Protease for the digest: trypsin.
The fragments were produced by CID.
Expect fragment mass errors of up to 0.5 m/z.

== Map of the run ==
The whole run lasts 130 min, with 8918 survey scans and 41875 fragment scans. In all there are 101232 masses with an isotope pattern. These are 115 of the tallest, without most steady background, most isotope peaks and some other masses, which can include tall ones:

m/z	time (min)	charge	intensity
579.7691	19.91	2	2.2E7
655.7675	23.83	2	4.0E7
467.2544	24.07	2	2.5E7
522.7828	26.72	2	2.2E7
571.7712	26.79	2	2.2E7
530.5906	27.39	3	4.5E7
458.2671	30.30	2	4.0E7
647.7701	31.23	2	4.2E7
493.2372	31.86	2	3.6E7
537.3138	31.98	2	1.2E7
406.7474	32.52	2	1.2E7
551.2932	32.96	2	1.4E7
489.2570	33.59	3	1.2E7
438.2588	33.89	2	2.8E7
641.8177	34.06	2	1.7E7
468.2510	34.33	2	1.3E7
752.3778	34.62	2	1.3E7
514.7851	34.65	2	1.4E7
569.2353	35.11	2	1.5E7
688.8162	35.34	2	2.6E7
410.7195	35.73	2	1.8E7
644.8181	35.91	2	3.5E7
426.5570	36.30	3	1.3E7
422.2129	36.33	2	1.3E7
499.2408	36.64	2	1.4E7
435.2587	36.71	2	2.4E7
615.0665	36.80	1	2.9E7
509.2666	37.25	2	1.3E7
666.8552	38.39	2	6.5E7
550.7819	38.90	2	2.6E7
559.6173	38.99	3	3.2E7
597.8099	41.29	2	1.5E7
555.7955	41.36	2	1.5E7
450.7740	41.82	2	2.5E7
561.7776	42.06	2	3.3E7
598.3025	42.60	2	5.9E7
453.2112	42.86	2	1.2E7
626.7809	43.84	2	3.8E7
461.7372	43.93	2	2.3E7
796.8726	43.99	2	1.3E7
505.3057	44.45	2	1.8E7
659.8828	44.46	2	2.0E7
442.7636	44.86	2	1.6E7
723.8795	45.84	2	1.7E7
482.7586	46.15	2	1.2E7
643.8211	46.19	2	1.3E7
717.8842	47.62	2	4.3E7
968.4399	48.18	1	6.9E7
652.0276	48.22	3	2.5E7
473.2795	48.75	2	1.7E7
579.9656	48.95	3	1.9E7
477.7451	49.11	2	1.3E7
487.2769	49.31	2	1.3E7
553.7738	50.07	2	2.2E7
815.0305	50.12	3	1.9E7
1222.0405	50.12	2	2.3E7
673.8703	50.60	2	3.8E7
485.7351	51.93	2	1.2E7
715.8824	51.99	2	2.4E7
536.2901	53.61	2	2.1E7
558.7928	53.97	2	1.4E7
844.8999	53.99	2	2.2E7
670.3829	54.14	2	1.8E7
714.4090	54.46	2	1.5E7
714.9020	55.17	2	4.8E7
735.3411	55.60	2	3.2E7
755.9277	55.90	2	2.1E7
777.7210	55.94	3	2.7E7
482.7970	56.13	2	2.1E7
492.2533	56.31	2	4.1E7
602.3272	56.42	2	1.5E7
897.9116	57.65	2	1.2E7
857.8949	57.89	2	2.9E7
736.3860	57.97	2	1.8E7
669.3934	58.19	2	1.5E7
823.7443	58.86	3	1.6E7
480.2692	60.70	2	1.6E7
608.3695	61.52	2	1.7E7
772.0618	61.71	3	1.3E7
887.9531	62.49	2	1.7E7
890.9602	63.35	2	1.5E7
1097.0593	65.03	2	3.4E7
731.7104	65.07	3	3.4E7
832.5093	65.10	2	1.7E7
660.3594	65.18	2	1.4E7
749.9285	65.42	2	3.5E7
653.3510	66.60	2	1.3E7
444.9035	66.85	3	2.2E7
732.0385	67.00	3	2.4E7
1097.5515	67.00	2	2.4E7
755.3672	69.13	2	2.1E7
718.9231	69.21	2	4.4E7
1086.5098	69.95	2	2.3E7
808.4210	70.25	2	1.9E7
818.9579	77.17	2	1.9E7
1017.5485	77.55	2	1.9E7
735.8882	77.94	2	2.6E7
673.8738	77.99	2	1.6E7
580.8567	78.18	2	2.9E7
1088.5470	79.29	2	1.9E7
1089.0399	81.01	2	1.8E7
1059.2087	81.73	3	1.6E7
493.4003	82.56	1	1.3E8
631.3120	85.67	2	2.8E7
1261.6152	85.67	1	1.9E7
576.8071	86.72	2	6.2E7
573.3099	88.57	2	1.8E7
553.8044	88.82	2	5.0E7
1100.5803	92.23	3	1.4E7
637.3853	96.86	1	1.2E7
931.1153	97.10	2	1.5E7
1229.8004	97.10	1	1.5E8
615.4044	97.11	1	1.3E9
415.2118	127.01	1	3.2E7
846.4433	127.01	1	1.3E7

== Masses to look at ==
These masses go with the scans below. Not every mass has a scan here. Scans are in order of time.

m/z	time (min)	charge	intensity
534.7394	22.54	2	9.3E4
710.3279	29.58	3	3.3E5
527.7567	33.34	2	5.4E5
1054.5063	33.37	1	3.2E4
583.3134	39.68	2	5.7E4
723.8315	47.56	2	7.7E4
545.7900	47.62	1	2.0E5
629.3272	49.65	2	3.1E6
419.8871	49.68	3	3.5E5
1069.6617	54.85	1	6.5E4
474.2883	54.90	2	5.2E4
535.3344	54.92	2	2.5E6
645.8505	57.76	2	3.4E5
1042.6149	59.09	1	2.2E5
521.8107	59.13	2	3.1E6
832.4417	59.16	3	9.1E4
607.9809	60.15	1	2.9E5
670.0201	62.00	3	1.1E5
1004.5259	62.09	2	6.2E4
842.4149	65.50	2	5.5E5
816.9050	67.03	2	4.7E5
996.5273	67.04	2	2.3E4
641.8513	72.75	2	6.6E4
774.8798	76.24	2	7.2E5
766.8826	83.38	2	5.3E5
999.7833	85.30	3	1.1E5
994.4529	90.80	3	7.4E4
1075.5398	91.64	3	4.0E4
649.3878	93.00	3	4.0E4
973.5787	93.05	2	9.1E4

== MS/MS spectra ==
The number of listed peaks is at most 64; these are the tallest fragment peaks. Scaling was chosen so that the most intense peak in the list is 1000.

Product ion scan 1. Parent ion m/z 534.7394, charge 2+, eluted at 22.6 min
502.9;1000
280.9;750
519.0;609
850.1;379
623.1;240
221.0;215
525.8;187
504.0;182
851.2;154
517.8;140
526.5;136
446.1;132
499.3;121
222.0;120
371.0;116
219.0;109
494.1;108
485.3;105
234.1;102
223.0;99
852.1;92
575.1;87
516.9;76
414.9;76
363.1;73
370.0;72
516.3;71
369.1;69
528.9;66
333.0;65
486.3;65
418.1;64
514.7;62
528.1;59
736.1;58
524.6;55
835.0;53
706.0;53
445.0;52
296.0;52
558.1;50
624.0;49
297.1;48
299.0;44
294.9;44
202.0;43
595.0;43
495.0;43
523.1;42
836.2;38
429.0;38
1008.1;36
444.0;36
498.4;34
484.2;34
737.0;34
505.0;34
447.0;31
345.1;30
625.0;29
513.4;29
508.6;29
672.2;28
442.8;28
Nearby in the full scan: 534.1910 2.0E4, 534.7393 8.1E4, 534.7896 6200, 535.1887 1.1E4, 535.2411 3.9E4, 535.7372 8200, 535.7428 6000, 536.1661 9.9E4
Fragment ions:
ion	m/z
b2	219.0
y2	234.1
b3	333.0
y3-H2O	345.1
y3	363.1
b4-NH3	429.0
b4	446.1
b4 isotope	447.0
y4	494.1
y4 isotope	495.0
y8²⁺	499.3
prec-H2O²⁺	525.8
b5-NH3	558.1
b5	575.1
y5	623.1
y5 isotope	624.0
b6	706.0
y6	736.1
y6 isotope	737.0
y7	850.1
y7 isotope	851.2
Suggested sequence: AM[Oxidation]NLEMESK
Posterior probability: 99%

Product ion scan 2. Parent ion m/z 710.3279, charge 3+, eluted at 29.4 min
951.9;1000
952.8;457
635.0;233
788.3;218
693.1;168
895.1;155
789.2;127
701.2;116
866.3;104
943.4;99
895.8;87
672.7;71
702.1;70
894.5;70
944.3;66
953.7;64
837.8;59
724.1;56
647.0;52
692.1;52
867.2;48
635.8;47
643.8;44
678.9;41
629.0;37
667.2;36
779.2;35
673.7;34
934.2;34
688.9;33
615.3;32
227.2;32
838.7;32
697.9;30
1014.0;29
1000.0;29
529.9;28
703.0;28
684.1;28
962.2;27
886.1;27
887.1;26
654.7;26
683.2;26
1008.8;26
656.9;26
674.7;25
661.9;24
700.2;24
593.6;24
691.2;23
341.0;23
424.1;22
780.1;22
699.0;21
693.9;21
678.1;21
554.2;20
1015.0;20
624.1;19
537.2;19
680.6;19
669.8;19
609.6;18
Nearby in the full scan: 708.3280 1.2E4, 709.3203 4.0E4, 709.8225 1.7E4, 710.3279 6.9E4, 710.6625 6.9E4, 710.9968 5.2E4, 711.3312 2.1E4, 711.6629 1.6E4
Fragment ions:
ion	m/z
b2	227.2
y11²⁺	615.3
y12-H2O²⁺ or y18³⁺	635.0
y12²⁺	643.8
y14²⁺	788.3
y16²⁺	866.3
y17²⁺	895.1
y18-NH3²⁺ or y18-H2O²⁺	943.4
y18²⁺	951.9
Suggested sequence: IINGGVEC[Carbamidomethyl]GGNGPDDRVEDR
Posterior probability: 99%

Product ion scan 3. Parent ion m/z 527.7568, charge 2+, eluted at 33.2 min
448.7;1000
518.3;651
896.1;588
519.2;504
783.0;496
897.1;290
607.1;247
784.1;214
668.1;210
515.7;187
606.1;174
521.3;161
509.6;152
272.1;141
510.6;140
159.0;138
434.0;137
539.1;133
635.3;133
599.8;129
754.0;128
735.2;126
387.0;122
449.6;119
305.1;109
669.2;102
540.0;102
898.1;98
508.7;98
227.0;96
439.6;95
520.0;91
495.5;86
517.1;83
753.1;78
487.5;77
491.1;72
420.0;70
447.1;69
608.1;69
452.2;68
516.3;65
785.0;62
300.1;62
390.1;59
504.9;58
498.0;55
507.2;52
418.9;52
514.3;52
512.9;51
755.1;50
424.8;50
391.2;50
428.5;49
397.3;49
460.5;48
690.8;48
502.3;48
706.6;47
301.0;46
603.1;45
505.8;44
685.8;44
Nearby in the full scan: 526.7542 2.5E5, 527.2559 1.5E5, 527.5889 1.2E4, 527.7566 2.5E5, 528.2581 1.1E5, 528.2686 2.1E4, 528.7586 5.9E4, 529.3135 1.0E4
Fragment ions:
ion	m/z
b2	159.0
b3	272.1
y3	305.1
b4	387.0
y4-H2O	434.0
y8²⁺	448.7
y4	452.2
b5-H2O	498.0
prec-H2O²⁺	518.3
y5	539.1
b6	603.1
y6	668.1
y6 isotope	669.2
y7	783.0
y7 isotope	784.1
y8	896.1
y8 isotope	897.1
Suggested sequence: SALDESFSAK
Posterior probability: 99%

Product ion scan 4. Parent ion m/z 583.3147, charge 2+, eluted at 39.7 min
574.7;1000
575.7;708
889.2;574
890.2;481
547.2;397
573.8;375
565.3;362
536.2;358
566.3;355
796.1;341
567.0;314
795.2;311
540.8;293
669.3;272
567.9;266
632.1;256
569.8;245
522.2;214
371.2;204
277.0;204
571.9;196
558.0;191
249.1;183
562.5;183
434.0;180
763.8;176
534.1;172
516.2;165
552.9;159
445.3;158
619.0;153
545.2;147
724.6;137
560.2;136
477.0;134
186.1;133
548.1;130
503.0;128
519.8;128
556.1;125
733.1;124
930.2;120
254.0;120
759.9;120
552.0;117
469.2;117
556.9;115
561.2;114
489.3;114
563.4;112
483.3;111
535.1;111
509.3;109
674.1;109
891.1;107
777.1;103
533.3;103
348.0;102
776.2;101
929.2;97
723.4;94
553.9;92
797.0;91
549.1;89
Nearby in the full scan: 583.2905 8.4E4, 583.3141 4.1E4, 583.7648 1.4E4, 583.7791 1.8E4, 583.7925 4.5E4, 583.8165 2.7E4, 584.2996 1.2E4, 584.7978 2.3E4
Fragment ions:
ion	m/z
b3-H2O	254.0
b4	371.2
y8²⁺	483.3
b5	534.1
y4	545.2
prec-H2O²⁺	573.8
y5	632.1
y6	795.2
Suggested sequence: LSAVYSELQR
Posterior probability: 50%

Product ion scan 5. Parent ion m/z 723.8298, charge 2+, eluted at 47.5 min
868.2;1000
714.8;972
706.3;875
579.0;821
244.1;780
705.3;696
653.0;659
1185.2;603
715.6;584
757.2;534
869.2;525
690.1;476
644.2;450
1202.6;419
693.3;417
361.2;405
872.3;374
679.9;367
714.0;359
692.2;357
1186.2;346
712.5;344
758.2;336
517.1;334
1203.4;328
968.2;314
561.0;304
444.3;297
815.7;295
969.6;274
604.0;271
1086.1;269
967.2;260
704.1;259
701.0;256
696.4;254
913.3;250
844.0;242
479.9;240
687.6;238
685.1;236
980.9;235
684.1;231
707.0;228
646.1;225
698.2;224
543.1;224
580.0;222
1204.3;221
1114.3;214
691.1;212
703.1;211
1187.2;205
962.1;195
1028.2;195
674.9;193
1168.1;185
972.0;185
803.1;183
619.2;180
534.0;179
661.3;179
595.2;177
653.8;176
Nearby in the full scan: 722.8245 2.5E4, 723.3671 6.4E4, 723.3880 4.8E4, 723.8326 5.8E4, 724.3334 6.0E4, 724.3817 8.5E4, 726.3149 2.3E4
Fragment ions:
ion	m/z
y3	361.2
b4	479.9
y5	517.1
b5-H2O	561.0
b5	579.0
b5 isotope	580.0
y6	604.0
y7	705.3
prec-H2O²⁺	714.8
y8	868.2
y8 isotope	869.2
y9	967.2
y10	1114.3
Suggested sequence: DGC[Carbamidomethyl]FVYTSGVDVK
Posterior probability: 65%

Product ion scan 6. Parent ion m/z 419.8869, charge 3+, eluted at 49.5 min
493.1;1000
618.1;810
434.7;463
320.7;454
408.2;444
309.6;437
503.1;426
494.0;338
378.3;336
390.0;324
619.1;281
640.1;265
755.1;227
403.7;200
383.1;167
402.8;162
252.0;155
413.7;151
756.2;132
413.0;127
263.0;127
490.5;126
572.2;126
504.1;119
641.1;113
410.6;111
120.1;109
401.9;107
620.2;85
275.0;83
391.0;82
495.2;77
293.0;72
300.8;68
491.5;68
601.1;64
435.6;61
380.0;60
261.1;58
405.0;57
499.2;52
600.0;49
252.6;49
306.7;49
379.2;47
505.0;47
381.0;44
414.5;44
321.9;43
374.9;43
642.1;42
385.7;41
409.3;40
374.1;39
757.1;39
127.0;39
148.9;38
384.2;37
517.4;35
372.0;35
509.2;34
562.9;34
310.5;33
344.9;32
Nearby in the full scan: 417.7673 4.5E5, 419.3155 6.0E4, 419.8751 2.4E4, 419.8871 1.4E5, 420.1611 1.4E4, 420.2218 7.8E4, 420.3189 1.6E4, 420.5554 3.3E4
Fragment ions:
ion	m/z
y4²⁺	252.0
y2	261.1
y5²⁺	309.6
b5²⁺	320.7
y3-H2O	372.0
b6²⁺	378.3
b3	380.0
y6²⁺	383.1
y3	390.0
y3 isotope	391.0
prec-H2O³⁺	413.7
b7²⁺	434.7
b4	493.1
b4 isotope	494.0
b8²⁺	499.2
y4	503.1
y5	618.1
y5 isotope	619.1
b5	640.1
b5 isotope	641.1
b6	755.1
b6 isotope	756.2
Suggested sequence: HIELFDLENK
Posterior probability: 99%

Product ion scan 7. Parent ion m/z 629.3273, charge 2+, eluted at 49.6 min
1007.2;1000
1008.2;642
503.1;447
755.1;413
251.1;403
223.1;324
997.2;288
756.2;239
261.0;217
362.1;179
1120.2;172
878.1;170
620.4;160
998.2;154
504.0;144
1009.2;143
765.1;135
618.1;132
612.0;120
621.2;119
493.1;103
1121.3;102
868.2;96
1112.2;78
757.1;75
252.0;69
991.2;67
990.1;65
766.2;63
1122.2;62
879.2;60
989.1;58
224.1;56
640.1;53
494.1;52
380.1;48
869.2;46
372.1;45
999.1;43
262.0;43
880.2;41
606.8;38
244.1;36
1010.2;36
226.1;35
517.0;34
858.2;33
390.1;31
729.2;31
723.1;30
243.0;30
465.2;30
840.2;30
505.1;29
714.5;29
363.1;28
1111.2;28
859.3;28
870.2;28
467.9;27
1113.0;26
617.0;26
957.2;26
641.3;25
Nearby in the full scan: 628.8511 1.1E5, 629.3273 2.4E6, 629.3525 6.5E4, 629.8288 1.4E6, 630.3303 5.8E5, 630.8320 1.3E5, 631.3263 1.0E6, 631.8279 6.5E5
Same neutral mass as scan 6, in a different charge state and at about the same time. The peaks in common include that scan's b3, b4, b5, b6, y2, y3, y4 and y5.
Fragment ions:
ion	m/z
a2	223.1
y2-H2O	243.0
b2	251.1
y2	261.0
b3-H2O	362.1
b3-H2O isotope	363.1
y3-H2O	372.1
b3	380.1
y3	390.1
a4	465.2
b4	493.1
y4	503.1
y4 isotope	504.0
y5	618.1
prec-H2O²⁺	620.4
b5	640.1
b5 isotope	641.3
b6	755.1
b6 isotope	756.2
y6	765.1
y6 isotope	766.2
a7	840.2
b7	868.2
b7 isotope	869.2
y7	878.1
y7 isotope	879.2
b8	997.2
b8 isotope	998.2
y8	1007.2
y8 isotope	1008.2
y9	1120.2
y9 isotope	1121.3
Suggested sequence: HIELFDLENK
Posterior probability: 99%

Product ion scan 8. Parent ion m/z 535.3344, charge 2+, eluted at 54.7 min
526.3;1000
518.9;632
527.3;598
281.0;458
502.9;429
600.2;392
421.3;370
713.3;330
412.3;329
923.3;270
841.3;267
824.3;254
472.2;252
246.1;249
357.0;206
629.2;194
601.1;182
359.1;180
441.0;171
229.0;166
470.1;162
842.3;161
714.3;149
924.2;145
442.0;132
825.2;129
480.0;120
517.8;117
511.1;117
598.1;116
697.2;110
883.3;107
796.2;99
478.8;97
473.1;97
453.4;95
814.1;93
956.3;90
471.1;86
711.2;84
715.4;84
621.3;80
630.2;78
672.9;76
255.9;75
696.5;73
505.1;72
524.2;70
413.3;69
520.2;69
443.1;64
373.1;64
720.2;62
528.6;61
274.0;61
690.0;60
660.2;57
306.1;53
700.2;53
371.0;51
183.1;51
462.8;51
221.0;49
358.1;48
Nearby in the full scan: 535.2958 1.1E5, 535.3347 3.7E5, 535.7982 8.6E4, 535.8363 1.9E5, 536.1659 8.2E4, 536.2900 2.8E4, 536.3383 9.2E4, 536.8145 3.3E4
Fragment ions:
ion	m/z
b2	229.0
y2	246.1
b3	357.0
b3 isotope	358.1
y3	359.1
y7²⁺	421.3
b4	470.1
y4	472.2
y4 isotope	473.1
y8²⁺	478.8
prec-H2O²⁺	526.3
b5	598.1
y5	600.2
y5 isotope	601.1
b6	711.2
y6	713.3
y6 isotope	714.3
b7	824.3
b7 isotope	825.2
y7	841.3
y7 isotope	842.3
b8	923.3
b8 isotope	924.2
y8	956.3
Suggested sequence: LDQLQLLVK
Posterior probability: 99%

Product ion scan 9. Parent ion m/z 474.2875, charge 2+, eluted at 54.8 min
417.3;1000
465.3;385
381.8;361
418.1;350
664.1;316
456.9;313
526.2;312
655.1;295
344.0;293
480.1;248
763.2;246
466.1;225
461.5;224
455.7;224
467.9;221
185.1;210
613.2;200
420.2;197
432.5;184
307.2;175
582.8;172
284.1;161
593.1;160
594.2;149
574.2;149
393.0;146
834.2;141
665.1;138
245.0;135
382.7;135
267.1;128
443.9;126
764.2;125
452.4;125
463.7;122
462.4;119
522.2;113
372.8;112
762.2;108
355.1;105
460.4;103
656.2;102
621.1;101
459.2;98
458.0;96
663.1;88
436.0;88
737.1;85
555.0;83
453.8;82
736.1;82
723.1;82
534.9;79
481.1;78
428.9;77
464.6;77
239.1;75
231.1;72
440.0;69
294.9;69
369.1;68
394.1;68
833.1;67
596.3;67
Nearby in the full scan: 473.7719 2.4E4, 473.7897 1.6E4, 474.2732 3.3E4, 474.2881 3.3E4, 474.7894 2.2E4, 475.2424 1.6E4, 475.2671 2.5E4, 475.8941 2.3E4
Fragment ions:
ion	m/z
b2	185.1
b3	284.1
b4	355.1
y3	393.0
a5	440.0
prec-H2O²⁺	465.3
y4	480.1
y4 isotope	481.1
b6	555.0
y5	593.1
y6	664.1
y6 isotope	665.1
y7	763.2
y7 isotope	764.2
Suggested sequence: ALVALSAFR
Posterior probability: 99%

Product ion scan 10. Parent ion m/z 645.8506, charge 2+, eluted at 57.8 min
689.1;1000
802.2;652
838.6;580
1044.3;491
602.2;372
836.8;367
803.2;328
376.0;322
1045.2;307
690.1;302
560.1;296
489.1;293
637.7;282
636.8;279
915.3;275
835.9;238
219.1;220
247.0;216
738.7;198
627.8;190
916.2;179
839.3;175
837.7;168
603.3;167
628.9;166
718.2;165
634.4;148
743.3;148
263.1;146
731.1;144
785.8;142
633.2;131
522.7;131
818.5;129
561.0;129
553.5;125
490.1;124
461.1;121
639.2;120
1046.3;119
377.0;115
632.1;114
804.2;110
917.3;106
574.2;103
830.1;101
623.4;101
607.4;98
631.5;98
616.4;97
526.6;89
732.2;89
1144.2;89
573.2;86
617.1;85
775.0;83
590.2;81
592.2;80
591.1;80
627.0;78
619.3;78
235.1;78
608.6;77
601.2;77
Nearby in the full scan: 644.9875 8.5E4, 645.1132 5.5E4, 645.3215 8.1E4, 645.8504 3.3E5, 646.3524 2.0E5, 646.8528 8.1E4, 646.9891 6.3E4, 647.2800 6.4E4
Fragment ions:
ion	m/z
b2	247.0
b3	376.0
b3 isotope	377.0
a4	461.1
b4	489.1
b4 isotope	490.1
y9²⁺	522.7
y5	560.1
y5 isotope	561.0
a5	574.2
b5	602.2
b5 isotope	603.3
prec-H2O²⁺	636.8
y6	689.1
y6 isotope	690.1
b6	731.1
b6 isotope	732.2
y7	802.2
y7 isotope	803.2
y8	915.3
y8 isotope	916.2
y9	1044.3
y9 isotope	1045.2
Suggested sequence: FVEILENDLAK
Posterior probability: 70%
Competing matches: FVELIENDLAK (30%)
Leucine and isoleucine cannot be told apart here.

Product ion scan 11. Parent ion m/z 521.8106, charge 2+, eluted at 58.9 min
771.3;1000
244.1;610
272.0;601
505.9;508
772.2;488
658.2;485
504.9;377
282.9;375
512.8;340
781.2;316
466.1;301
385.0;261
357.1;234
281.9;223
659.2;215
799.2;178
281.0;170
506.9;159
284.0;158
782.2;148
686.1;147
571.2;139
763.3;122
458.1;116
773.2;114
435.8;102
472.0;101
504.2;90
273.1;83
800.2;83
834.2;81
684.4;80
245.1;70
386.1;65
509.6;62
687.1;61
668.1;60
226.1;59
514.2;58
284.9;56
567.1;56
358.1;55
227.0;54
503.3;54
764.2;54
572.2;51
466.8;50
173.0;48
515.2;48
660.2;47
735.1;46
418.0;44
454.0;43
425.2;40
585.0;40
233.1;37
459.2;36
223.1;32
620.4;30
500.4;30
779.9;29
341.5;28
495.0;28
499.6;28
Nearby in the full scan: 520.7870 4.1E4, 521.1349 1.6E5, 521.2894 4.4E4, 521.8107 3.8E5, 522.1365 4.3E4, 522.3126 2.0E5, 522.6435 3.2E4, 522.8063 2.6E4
Fragment ions:
ion	m/z
b2	173.0
y2	244.1
b3	272.0
y3	357.1
y3 isotope	358.1
b4	385.0
y8²⁺	435.8
y4	458.1
y4 isotope	459.2
prec-H2O²⁺	512.8
b6-H2O	567.1
y6	658.2
y6 isotope	659.2
b7-H2O	668.1
b7	686.1
b7 isotope	687.1
y7	771.3
y7 isotope	772.2
b8-H2O	781.2
b8-H2O isotope	782.2
b8	799.2
b8 isotope	800.2
Suggested sequence: DGVLTVTIPK
Posterior probability: 99%

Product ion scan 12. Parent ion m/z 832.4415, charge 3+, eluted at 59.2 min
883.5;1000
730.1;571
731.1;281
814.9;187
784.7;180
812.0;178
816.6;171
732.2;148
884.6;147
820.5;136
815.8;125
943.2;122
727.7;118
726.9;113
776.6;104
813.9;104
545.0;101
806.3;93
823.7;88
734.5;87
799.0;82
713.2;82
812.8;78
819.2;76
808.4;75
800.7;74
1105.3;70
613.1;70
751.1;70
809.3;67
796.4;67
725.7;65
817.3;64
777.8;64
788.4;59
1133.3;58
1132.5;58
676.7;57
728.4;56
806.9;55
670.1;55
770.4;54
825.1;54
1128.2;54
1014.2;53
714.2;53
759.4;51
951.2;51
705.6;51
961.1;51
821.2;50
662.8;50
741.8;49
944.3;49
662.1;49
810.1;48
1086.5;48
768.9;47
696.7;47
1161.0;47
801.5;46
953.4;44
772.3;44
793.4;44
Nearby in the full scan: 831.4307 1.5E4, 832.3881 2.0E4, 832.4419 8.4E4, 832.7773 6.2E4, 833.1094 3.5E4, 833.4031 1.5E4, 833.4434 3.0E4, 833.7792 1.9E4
Fragment ions:
ion	m/z
b7	670.1
y6-NH3	713.2
b16²⁺	727.7
y6	730.1
y6 isotope	731.1
y14²⁺	734.5
y15²⁺	784.7
b19²⁺	883.5
y8	943.2
y8 isotope	944.3
Suggested sequence: IISGVAEGVTTGSPIAVNVPNTDQR
Posterior probability: 90%

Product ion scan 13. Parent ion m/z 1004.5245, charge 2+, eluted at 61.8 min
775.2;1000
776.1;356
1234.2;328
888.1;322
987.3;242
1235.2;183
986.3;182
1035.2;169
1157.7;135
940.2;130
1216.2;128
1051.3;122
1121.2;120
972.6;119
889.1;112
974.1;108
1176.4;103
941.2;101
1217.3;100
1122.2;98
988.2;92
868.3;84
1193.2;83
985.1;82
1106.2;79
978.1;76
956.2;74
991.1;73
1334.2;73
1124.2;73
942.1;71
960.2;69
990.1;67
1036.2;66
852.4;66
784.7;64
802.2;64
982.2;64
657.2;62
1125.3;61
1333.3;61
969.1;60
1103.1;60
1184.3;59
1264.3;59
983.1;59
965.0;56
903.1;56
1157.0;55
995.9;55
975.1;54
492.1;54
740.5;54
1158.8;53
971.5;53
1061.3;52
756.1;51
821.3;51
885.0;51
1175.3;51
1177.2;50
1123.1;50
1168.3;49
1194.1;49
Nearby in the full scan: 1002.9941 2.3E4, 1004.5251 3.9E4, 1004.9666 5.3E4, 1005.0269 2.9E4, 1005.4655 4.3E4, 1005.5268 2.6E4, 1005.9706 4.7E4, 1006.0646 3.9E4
Fragment ions:
ion	m/z
y10-H2O	972.6
y12-H2O	1157.7
y12-H2O isotope	1158.8
Suggested sequence: TPVYTIASNAGM[Oxidation]EGALIVGK
Posterior probability: 90%

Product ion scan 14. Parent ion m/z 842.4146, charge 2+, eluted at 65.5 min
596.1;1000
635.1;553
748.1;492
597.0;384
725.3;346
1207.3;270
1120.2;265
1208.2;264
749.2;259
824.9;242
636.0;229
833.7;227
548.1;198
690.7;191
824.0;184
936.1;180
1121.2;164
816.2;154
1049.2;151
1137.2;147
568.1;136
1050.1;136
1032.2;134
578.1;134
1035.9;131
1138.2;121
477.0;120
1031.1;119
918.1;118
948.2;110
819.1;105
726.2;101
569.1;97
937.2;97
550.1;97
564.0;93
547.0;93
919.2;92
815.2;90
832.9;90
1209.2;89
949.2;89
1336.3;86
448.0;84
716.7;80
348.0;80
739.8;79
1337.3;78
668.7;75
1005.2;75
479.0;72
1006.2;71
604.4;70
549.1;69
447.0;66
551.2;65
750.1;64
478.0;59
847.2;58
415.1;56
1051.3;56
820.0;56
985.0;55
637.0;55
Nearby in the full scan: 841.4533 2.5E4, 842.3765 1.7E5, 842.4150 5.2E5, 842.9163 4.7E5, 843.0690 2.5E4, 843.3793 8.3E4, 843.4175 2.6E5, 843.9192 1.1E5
Fragment ions:
ion	m/z
b3	348.0
y7-H2O²⁺	415.1
y3	447.0
b4	477.0
y4	548.1
y4 isotope	549.1
b5	564.0
y5	635.1
y5 isotope	636.0
y12²⁺	668.7
y13²⁺	725.3
y6	748.1
y6 isotope	749.2
b8-H2O	819.1
b8-H2O isotope	820.0
y7	847.2
b9-H2O	918.1
b9	936.1
b9 isotope	937.2
y8	948.2
y9	1005.2
b10-NH3	1032.2
b10	1049.2
y10	1120.2
y10 isotope	1121.2
y11	1207.3
y12	1336.3
y12 isotope	1337.3
Suggested sequence: SFLESN[Deamidated]GTVLSTNWK
Posterior probability: 95%

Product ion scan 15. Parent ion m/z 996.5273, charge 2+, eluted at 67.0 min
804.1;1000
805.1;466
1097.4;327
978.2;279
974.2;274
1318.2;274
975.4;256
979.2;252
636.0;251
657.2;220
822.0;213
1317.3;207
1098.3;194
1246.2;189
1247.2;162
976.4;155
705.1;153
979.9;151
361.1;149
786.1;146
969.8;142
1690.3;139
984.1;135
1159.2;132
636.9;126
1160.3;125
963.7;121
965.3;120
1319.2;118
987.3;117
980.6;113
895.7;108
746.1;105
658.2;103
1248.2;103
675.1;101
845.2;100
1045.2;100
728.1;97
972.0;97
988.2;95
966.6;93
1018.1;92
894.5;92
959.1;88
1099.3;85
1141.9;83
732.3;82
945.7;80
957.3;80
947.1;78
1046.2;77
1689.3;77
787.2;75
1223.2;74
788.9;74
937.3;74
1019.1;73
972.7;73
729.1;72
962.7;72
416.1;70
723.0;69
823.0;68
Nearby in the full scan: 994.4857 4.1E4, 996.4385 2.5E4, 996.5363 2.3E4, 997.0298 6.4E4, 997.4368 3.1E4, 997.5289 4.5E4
Fragment ions:
ion	m/z
y4	416.1
y7	657.2
y7 isotope	658.2
b6	675.1
b7-H2O	728.1
b7	746.1
y8	786.1
y8 isotope	787.2
y19²⁺	945.7
b9	947.1
y10	974.2
prec-H2O²⁺	987.3
b10	1018.1
b10 isotope	1019.1
y11	1045.2
y11 isotope	1046.2
y12	1159.2
y13	1246.2
y13 isotope	1247.2
y14 or b13-H2O	1317.3
b13-NH3	1318.2
b13-NH3 isotope	1319.2
Suggested sequence: TPVYTIASNAGMEGALIVGK
Posterior probability: 99%

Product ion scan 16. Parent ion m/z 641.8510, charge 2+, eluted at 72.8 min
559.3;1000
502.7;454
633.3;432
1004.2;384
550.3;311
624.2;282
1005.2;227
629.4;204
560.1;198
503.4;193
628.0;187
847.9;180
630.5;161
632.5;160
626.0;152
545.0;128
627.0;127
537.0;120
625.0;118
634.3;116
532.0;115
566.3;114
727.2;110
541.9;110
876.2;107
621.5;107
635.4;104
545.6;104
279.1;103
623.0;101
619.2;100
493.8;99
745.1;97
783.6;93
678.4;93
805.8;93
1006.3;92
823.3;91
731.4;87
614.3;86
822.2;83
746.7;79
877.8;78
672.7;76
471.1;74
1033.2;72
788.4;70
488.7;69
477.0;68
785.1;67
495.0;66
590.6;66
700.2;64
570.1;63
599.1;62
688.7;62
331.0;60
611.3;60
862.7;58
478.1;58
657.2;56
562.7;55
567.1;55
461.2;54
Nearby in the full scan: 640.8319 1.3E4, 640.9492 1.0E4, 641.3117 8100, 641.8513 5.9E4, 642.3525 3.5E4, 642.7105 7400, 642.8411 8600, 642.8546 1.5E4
Fragment ions:
ion	m/z
y2	279.1
b9²⁺	502.7
b10²⁺	559.3
b5-H2O	629.4
prec-H2O²⁺	633.3
y7	822.2
Suggested sequence: IHPLWGTAQLF
Posterior probability: 90%

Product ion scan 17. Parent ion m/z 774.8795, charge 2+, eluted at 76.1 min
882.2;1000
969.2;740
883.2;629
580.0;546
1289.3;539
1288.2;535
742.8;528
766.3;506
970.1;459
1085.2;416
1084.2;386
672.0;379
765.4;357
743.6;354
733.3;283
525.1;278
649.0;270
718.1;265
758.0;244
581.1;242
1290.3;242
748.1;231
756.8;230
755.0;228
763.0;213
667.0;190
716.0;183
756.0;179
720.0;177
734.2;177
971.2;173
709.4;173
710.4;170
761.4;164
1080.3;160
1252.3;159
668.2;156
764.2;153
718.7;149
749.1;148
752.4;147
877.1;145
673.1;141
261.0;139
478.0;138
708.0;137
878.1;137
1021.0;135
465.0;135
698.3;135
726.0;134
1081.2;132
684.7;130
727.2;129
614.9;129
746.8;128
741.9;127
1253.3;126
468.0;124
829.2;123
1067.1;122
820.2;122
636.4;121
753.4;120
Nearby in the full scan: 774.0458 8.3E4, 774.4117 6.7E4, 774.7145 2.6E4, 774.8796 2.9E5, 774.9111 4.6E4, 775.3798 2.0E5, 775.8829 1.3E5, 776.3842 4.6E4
Fragment ions:
ion	m/z
b2	261.0
b4	465.0
y5	525.1
b5	580.0
b5 isotope	581.1
b6-H2O	649.0
b6	667.0
y6	672.0
y6 isotope	673.1
y13²⁺	718.1
prec-H2O²⁺	765.4
b8	877.1
y8	882.2
y8 isotope	883.2
y9	969.2
y9 isotope	970.1
y10	1084.2
y12	1288.2
y12 isotope	1289.3
Suggested sequence: LM[Oxidation]GFDSPIFNALAH
Posterior probability: 99%

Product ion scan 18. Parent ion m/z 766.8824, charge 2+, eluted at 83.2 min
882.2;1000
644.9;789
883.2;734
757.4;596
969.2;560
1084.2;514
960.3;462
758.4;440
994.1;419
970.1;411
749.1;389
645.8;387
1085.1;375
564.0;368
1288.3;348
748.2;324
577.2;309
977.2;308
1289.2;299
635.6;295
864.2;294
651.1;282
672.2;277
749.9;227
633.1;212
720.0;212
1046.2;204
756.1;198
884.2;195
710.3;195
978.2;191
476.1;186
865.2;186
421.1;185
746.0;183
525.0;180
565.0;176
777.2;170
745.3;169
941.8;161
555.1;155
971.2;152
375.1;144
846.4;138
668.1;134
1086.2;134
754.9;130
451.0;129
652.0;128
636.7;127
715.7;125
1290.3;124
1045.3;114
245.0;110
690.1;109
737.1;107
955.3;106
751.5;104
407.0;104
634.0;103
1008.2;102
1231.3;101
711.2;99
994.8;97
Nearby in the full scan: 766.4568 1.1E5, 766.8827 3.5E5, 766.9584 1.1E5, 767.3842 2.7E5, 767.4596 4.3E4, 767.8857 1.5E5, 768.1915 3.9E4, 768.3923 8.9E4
Relative to scan 17, the neutral mass is about 15.99 Da lighter. Recurring here: scan 17's y5, y6, y8, y9, y10 and y12. Shifted by that mass, divided by the ion's charge: scan 17's b2 to 245.0, b5 to 564.0, b6 to 651.1, y13²⁺ to 710.3.
Fragment ions:
ion	m/z
b2	245.0
a4	421.1
y5	525.0
b5	564.0
b5 isotope	565.0
b6-H2O	633.1
b6-H2O isotope	634.0
y12²⁺	644.9
b6	651.1
b6 isotope	652.0
y6	672.2
y13²⁺	710.3
b7	748.2
prec-H2O²⁺	757.4
y8	882.2
y9	969.2
y9 isotope	970.1
b9	1008.2
y10	1084.2
y10 isotope	1085.1
y11	1231.3
y12	1288.3
y12 isotope	1289.2
Suggested sequence: LMGFDSPIFNALAH
Posterior probability: 99%

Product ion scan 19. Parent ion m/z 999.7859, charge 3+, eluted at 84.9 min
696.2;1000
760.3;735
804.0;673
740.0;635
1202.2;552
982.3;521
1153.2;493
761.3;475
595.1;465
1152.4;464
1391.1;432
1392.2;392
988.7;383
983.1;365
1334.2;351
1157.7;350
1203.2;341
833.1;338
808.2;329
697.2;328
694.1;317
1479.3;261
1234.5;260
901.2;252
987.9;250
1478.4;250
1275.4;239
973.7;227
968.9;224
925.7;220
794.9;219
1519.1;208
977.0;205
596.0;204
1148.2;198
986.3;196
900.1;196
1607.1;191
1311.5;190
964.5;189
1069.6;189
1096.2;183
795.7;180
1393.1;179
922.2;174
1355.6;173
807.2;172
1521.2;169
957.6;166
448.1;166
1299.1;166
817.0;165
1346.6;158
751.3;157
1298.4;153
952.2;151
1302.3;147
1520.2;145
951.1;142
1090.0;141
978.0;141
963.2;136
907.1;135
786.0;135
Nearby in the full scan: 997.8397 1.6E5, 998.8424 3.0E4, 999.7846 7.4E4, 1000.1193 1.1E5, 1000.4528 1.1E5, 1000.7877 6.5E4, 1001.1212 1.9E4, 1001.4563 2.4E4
Fragment ions:
ion	m/z
y4	448.1
y5	595.1
y5 isotope	596.0
y6	694.1
y12²⁺	696.2
y13²⁺	740.0
b13-H2O²⁺	751.3
b13²⁺	760.3
b14-H2O²⁺	794.9
b14²⁺	804.0
y14²⁺	833.1
y16²⁺	925.7
b19²⁺	1096.2
b20²⁺	1152.4
y20²⁺	1157.7
b21²⁺	1202.2
y22²⁺	1299.1
b23-H2O²⁺	1302.3
b23²⁺	1311.5
Suggested sequence: LTEGPWTDTM[Oxidation]ANWSPDGEWIVFASDR
Posterior probability: 90%

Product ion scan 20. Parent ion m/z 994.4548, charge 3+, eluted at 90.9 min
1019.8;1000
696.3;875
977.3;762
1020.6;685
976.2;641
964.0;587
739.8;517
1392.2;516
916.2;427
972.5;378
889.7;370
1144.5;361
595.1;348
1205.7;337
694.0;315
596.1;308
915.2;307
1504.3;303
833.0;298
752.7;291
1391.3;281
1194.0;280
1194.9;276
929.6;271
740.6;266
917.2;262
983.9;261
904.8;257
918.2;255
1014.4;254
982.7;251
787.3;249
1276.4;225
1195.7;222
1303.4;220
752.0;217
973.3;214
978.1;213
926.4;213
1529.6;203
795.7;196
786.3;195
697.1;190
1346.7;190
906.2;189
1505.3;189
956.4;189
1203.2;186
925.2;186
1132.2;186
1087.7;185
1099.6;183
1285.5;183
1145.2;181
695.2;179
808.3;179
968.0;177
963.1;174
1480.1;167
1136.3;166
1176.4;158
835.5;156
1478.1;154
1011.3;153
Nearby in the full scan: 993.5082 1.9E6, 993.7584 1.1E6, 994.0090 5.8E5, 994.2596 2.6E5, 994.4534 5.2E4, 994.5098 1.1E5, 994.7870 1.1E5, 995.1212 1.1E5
Relative to scan 19, the neutral mass is about 15.99 Da lighter. Shared peaks include scan 19's y5, y6, y12²⁺, y13²⁺, y14²⁺ and y16²⁺. Shifted by that mass, divided by the ion's charge: scan 19's b13²⁺ to 752.0, b14²⁺ to 795.7, b19²⁺ to 1087.7, b20²⁺ to 1144.5, b21²⁺ to 1194.0.
Fragment ions:
ion	m/z
y5	595.1
y6	694.0
y6 isotope	695.2
y12²⁺	696.3
y13²⁺	739.8
b13²⁺	752.0
b14²⁺	795.7
y14²⁺	833.0
y15²⁺	889.7
y16²⁺	925.2
b19²⁺	1087.7
b10	1132.2
b20²⁺	1144.5
b21²⁺	1194.0
b11	1203.2
y11-H2O	1276.4
b24²⁺	1346.7
y12	1391.3
Suggested sequence: LTEGPWTDTMANWSPDGEWIVFASDR
Posterior probability: 90%

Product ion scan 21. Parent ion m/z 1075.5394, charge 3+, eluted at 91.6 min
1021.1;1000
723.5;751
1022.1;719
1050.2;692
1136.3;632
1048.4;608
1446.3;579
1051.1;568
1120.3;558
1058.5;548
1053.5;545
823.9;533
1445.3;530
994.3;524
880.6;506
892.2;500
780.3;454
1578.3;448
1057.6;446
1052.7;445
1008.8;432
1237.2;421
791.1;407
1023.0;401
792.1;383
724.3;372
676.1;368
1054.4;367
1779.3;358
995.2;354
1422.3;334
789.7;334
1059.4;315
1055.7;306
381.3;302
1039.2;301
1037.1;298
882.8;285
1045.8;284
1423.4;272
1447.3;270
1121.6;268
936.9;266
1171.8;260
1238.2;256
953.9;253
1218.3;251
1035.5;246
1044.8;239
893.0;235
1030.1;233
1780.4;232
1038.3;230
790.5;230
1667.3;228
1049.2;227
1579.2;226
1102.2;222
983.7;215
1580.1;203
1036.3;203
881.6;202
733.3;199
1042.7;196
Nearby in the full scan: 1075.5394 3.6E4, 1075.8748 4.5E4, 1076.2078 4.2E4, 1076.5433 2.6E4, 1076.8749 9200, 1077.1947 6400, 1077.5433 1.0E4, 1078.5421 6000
Fragment ions:
ion	m/z
y6	676.1
b14²⁺	733.3
b15²⁺	789.7
y7	791.1
y15²⁺	823.9
y16²⁺	880.6
y8	892.2
y8 isotope	893.0
y17²⁺	936.9
b9	953.9
y18²⁺	994.3
y9	1021.1
y9 isotope	1022.1
b20²⁺	1052.7
b21²⁺ or y10-H2O	1102.2
y10	1120.3
y21²⁺	1136.3
y22²⁺	1171.8
b12	1237.2
b12 isotope	1238.2
b27²⁺	1422.3
b15	1578.3
b15 isotope	1579.2
Suggested sequence: YNYGQAGEALGLDLLSNPDLVETDPVVSFK
Posterior probability: 99%

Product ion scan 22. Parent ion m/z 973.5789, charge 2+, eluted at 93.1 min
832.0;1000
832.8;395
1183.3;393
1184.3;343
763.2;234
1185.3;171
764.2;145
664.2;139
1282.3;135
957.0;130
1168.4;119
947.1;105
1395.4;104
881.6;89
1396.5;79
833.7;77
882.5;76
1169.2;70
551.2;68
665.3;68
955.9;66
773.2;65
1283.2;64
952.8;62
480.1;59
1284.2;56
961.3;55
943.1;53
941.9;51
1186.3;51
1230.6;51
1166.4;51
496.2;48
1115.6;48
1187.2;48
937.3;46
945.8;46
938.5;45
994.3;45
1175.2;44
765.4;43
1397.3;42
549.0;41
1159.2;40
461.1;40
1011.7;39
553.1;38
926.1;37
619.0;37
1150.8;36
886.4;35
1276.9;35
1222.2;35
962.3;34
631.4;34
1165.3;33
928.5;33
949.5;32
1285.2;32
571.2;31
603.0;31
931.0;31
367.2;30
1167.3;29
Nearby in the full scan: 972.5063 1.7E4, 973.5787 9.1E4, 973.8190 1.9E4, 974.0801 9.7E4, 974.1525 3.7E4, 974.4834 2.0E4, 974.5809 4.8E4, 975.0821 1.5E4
Fragment ions:
ion	m/z
b6	551.2
y5	603.0
b7	664.2
b7 isotope	665.3
b8	763.2
b8 isotope	764.2
y7	773.2
y16²⁺	832.0
y17²⁺	881.6
y8	886.4
a10	961.3
y11-H2O	1165.3
y11-NH3	1166.4
y11-NH3 isotope	1167.3
y11	1183.3
y11 isotope	1184.3
b13	1230.6
y12	1282.3
y12 isotope	1283.2
y13	1395.4
y13 isotope	1396.5
Suggested sequence: LAVPGILVPEALGLGNWVK
Posterior probability: 65%
Competing matches: LAVPGIIVPEALGLGNWVK (30%)
Leucine and isoleucine cannot be told apart here.

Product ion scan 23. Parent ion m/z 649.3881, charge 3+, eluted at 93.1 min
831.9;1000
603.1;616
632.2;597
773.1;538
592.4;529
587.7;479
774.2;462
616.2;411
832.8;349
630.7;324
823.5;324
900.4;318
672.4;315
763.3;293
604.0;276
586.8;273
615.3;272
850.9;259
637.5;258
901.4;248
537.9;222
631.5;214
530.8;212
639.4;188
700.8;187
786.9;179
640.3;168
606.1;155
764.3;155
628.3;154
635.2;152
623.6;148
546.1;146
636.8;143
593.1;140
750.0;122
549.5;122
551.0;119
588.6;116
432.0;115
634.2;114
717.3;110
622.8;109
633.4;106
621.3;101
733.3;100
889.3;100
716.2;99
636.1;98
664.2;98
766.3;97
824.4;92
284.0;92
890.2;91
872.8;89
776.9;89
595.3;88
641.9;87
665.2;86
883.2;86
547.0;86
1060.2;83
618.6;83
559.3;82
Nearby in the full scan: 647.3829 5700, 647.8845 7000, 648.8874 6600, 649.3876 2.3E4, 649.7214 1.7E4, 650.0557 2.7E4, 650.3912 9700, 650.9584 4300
Fragment ions:
ion	m/z
b3	284.0
y3	432.0
b11²⁺	530.8
y4	546.1
b6	551.0
b12²⁺	587.7
y11²⁺	592.4
y5	603.1
y5 isotope	604.0
b13²⁺	616.2
y12²⁺	641.9
b7	664.2
b14²⁺	672.4
b15²⁺	700.8
y6	716.2
b8	763.3
b8 isotope	764.3
y7	773.1
y16²⁺	831.9
b17²⁺	850.9
b18²⁺	900.4
Suggested sequence: LAVPGILVPEALGLGNWVK
Posterior probability: 65%
Competing matches: LAVPGIIVPEALGLGNWVK (30%)
Leucine and isoleucine cannot be told apart here.

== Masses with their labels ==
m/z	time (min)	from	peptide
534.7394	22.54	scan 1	AM[Oxidation]NLEMESK
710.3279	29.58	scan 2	IINGGVEC[Carbamidomethyl]GGNGPDDRVEDR
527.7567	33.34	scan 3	SALDESFSAK
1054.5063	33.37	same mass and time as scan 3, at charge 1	SALDESFSAK
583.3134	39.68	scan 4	LSAVYSELQR (only a guess)
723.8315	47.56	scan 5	DGC[Carbamidomethyl]FVYTSGVDVK (uncertain)
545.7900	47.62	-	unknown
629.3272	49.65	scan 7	HIELFDLENK
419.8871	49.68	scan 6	HIELFDLENK
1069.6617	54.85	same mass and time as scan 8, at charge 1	LDQLQLLVK
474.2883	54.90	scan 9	ALVALSAFR
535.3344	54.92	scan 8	LDQLQLLVK
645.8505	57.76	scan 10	FVEILENDLAK (I or L uncertain)
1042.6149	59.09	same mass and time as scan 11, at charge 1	DGVLTVTIPK
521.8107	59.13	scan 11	DGVLTVTIPK
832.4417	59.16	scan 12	IISGVAEGVTTGSPIAVNVPNTDQR
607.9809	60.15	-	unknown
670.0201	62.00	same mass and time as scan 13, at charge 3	TPVYTIASNAGM[Oxidation]EGALIVGK
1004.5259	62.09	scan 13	TPVYTIASNAGM[Oxidation]EGALIVGK
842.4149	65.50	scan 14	SFLESN[Deamidated]GTVLSTNWK
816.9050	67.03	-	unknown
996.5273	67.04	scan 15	TPVYTIASNAGMEGALIVGK
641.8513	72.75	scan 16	IHPLWGTAQLF
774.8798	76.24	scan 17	LM[Oxidation]GFDSPIFNALAH
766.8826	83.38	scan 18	LMGFDSPIFNALAH
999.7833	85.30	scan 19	LTEGPWTDTM[Oxidation]ANWSPDGEWIVFASDR
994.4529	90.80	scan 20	LTEGPWTDTMANWSPDGEWIVFASDR
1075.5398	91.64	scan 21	YNYGQAGEALGLDLLSNPDLVETDPVVSFK
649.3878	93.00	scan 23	LAVPGILVPEALGLGNWVK (I or L uncertain)
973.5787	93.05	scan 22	LAVPGILVPEALGLGNWVK (I or L uncertain)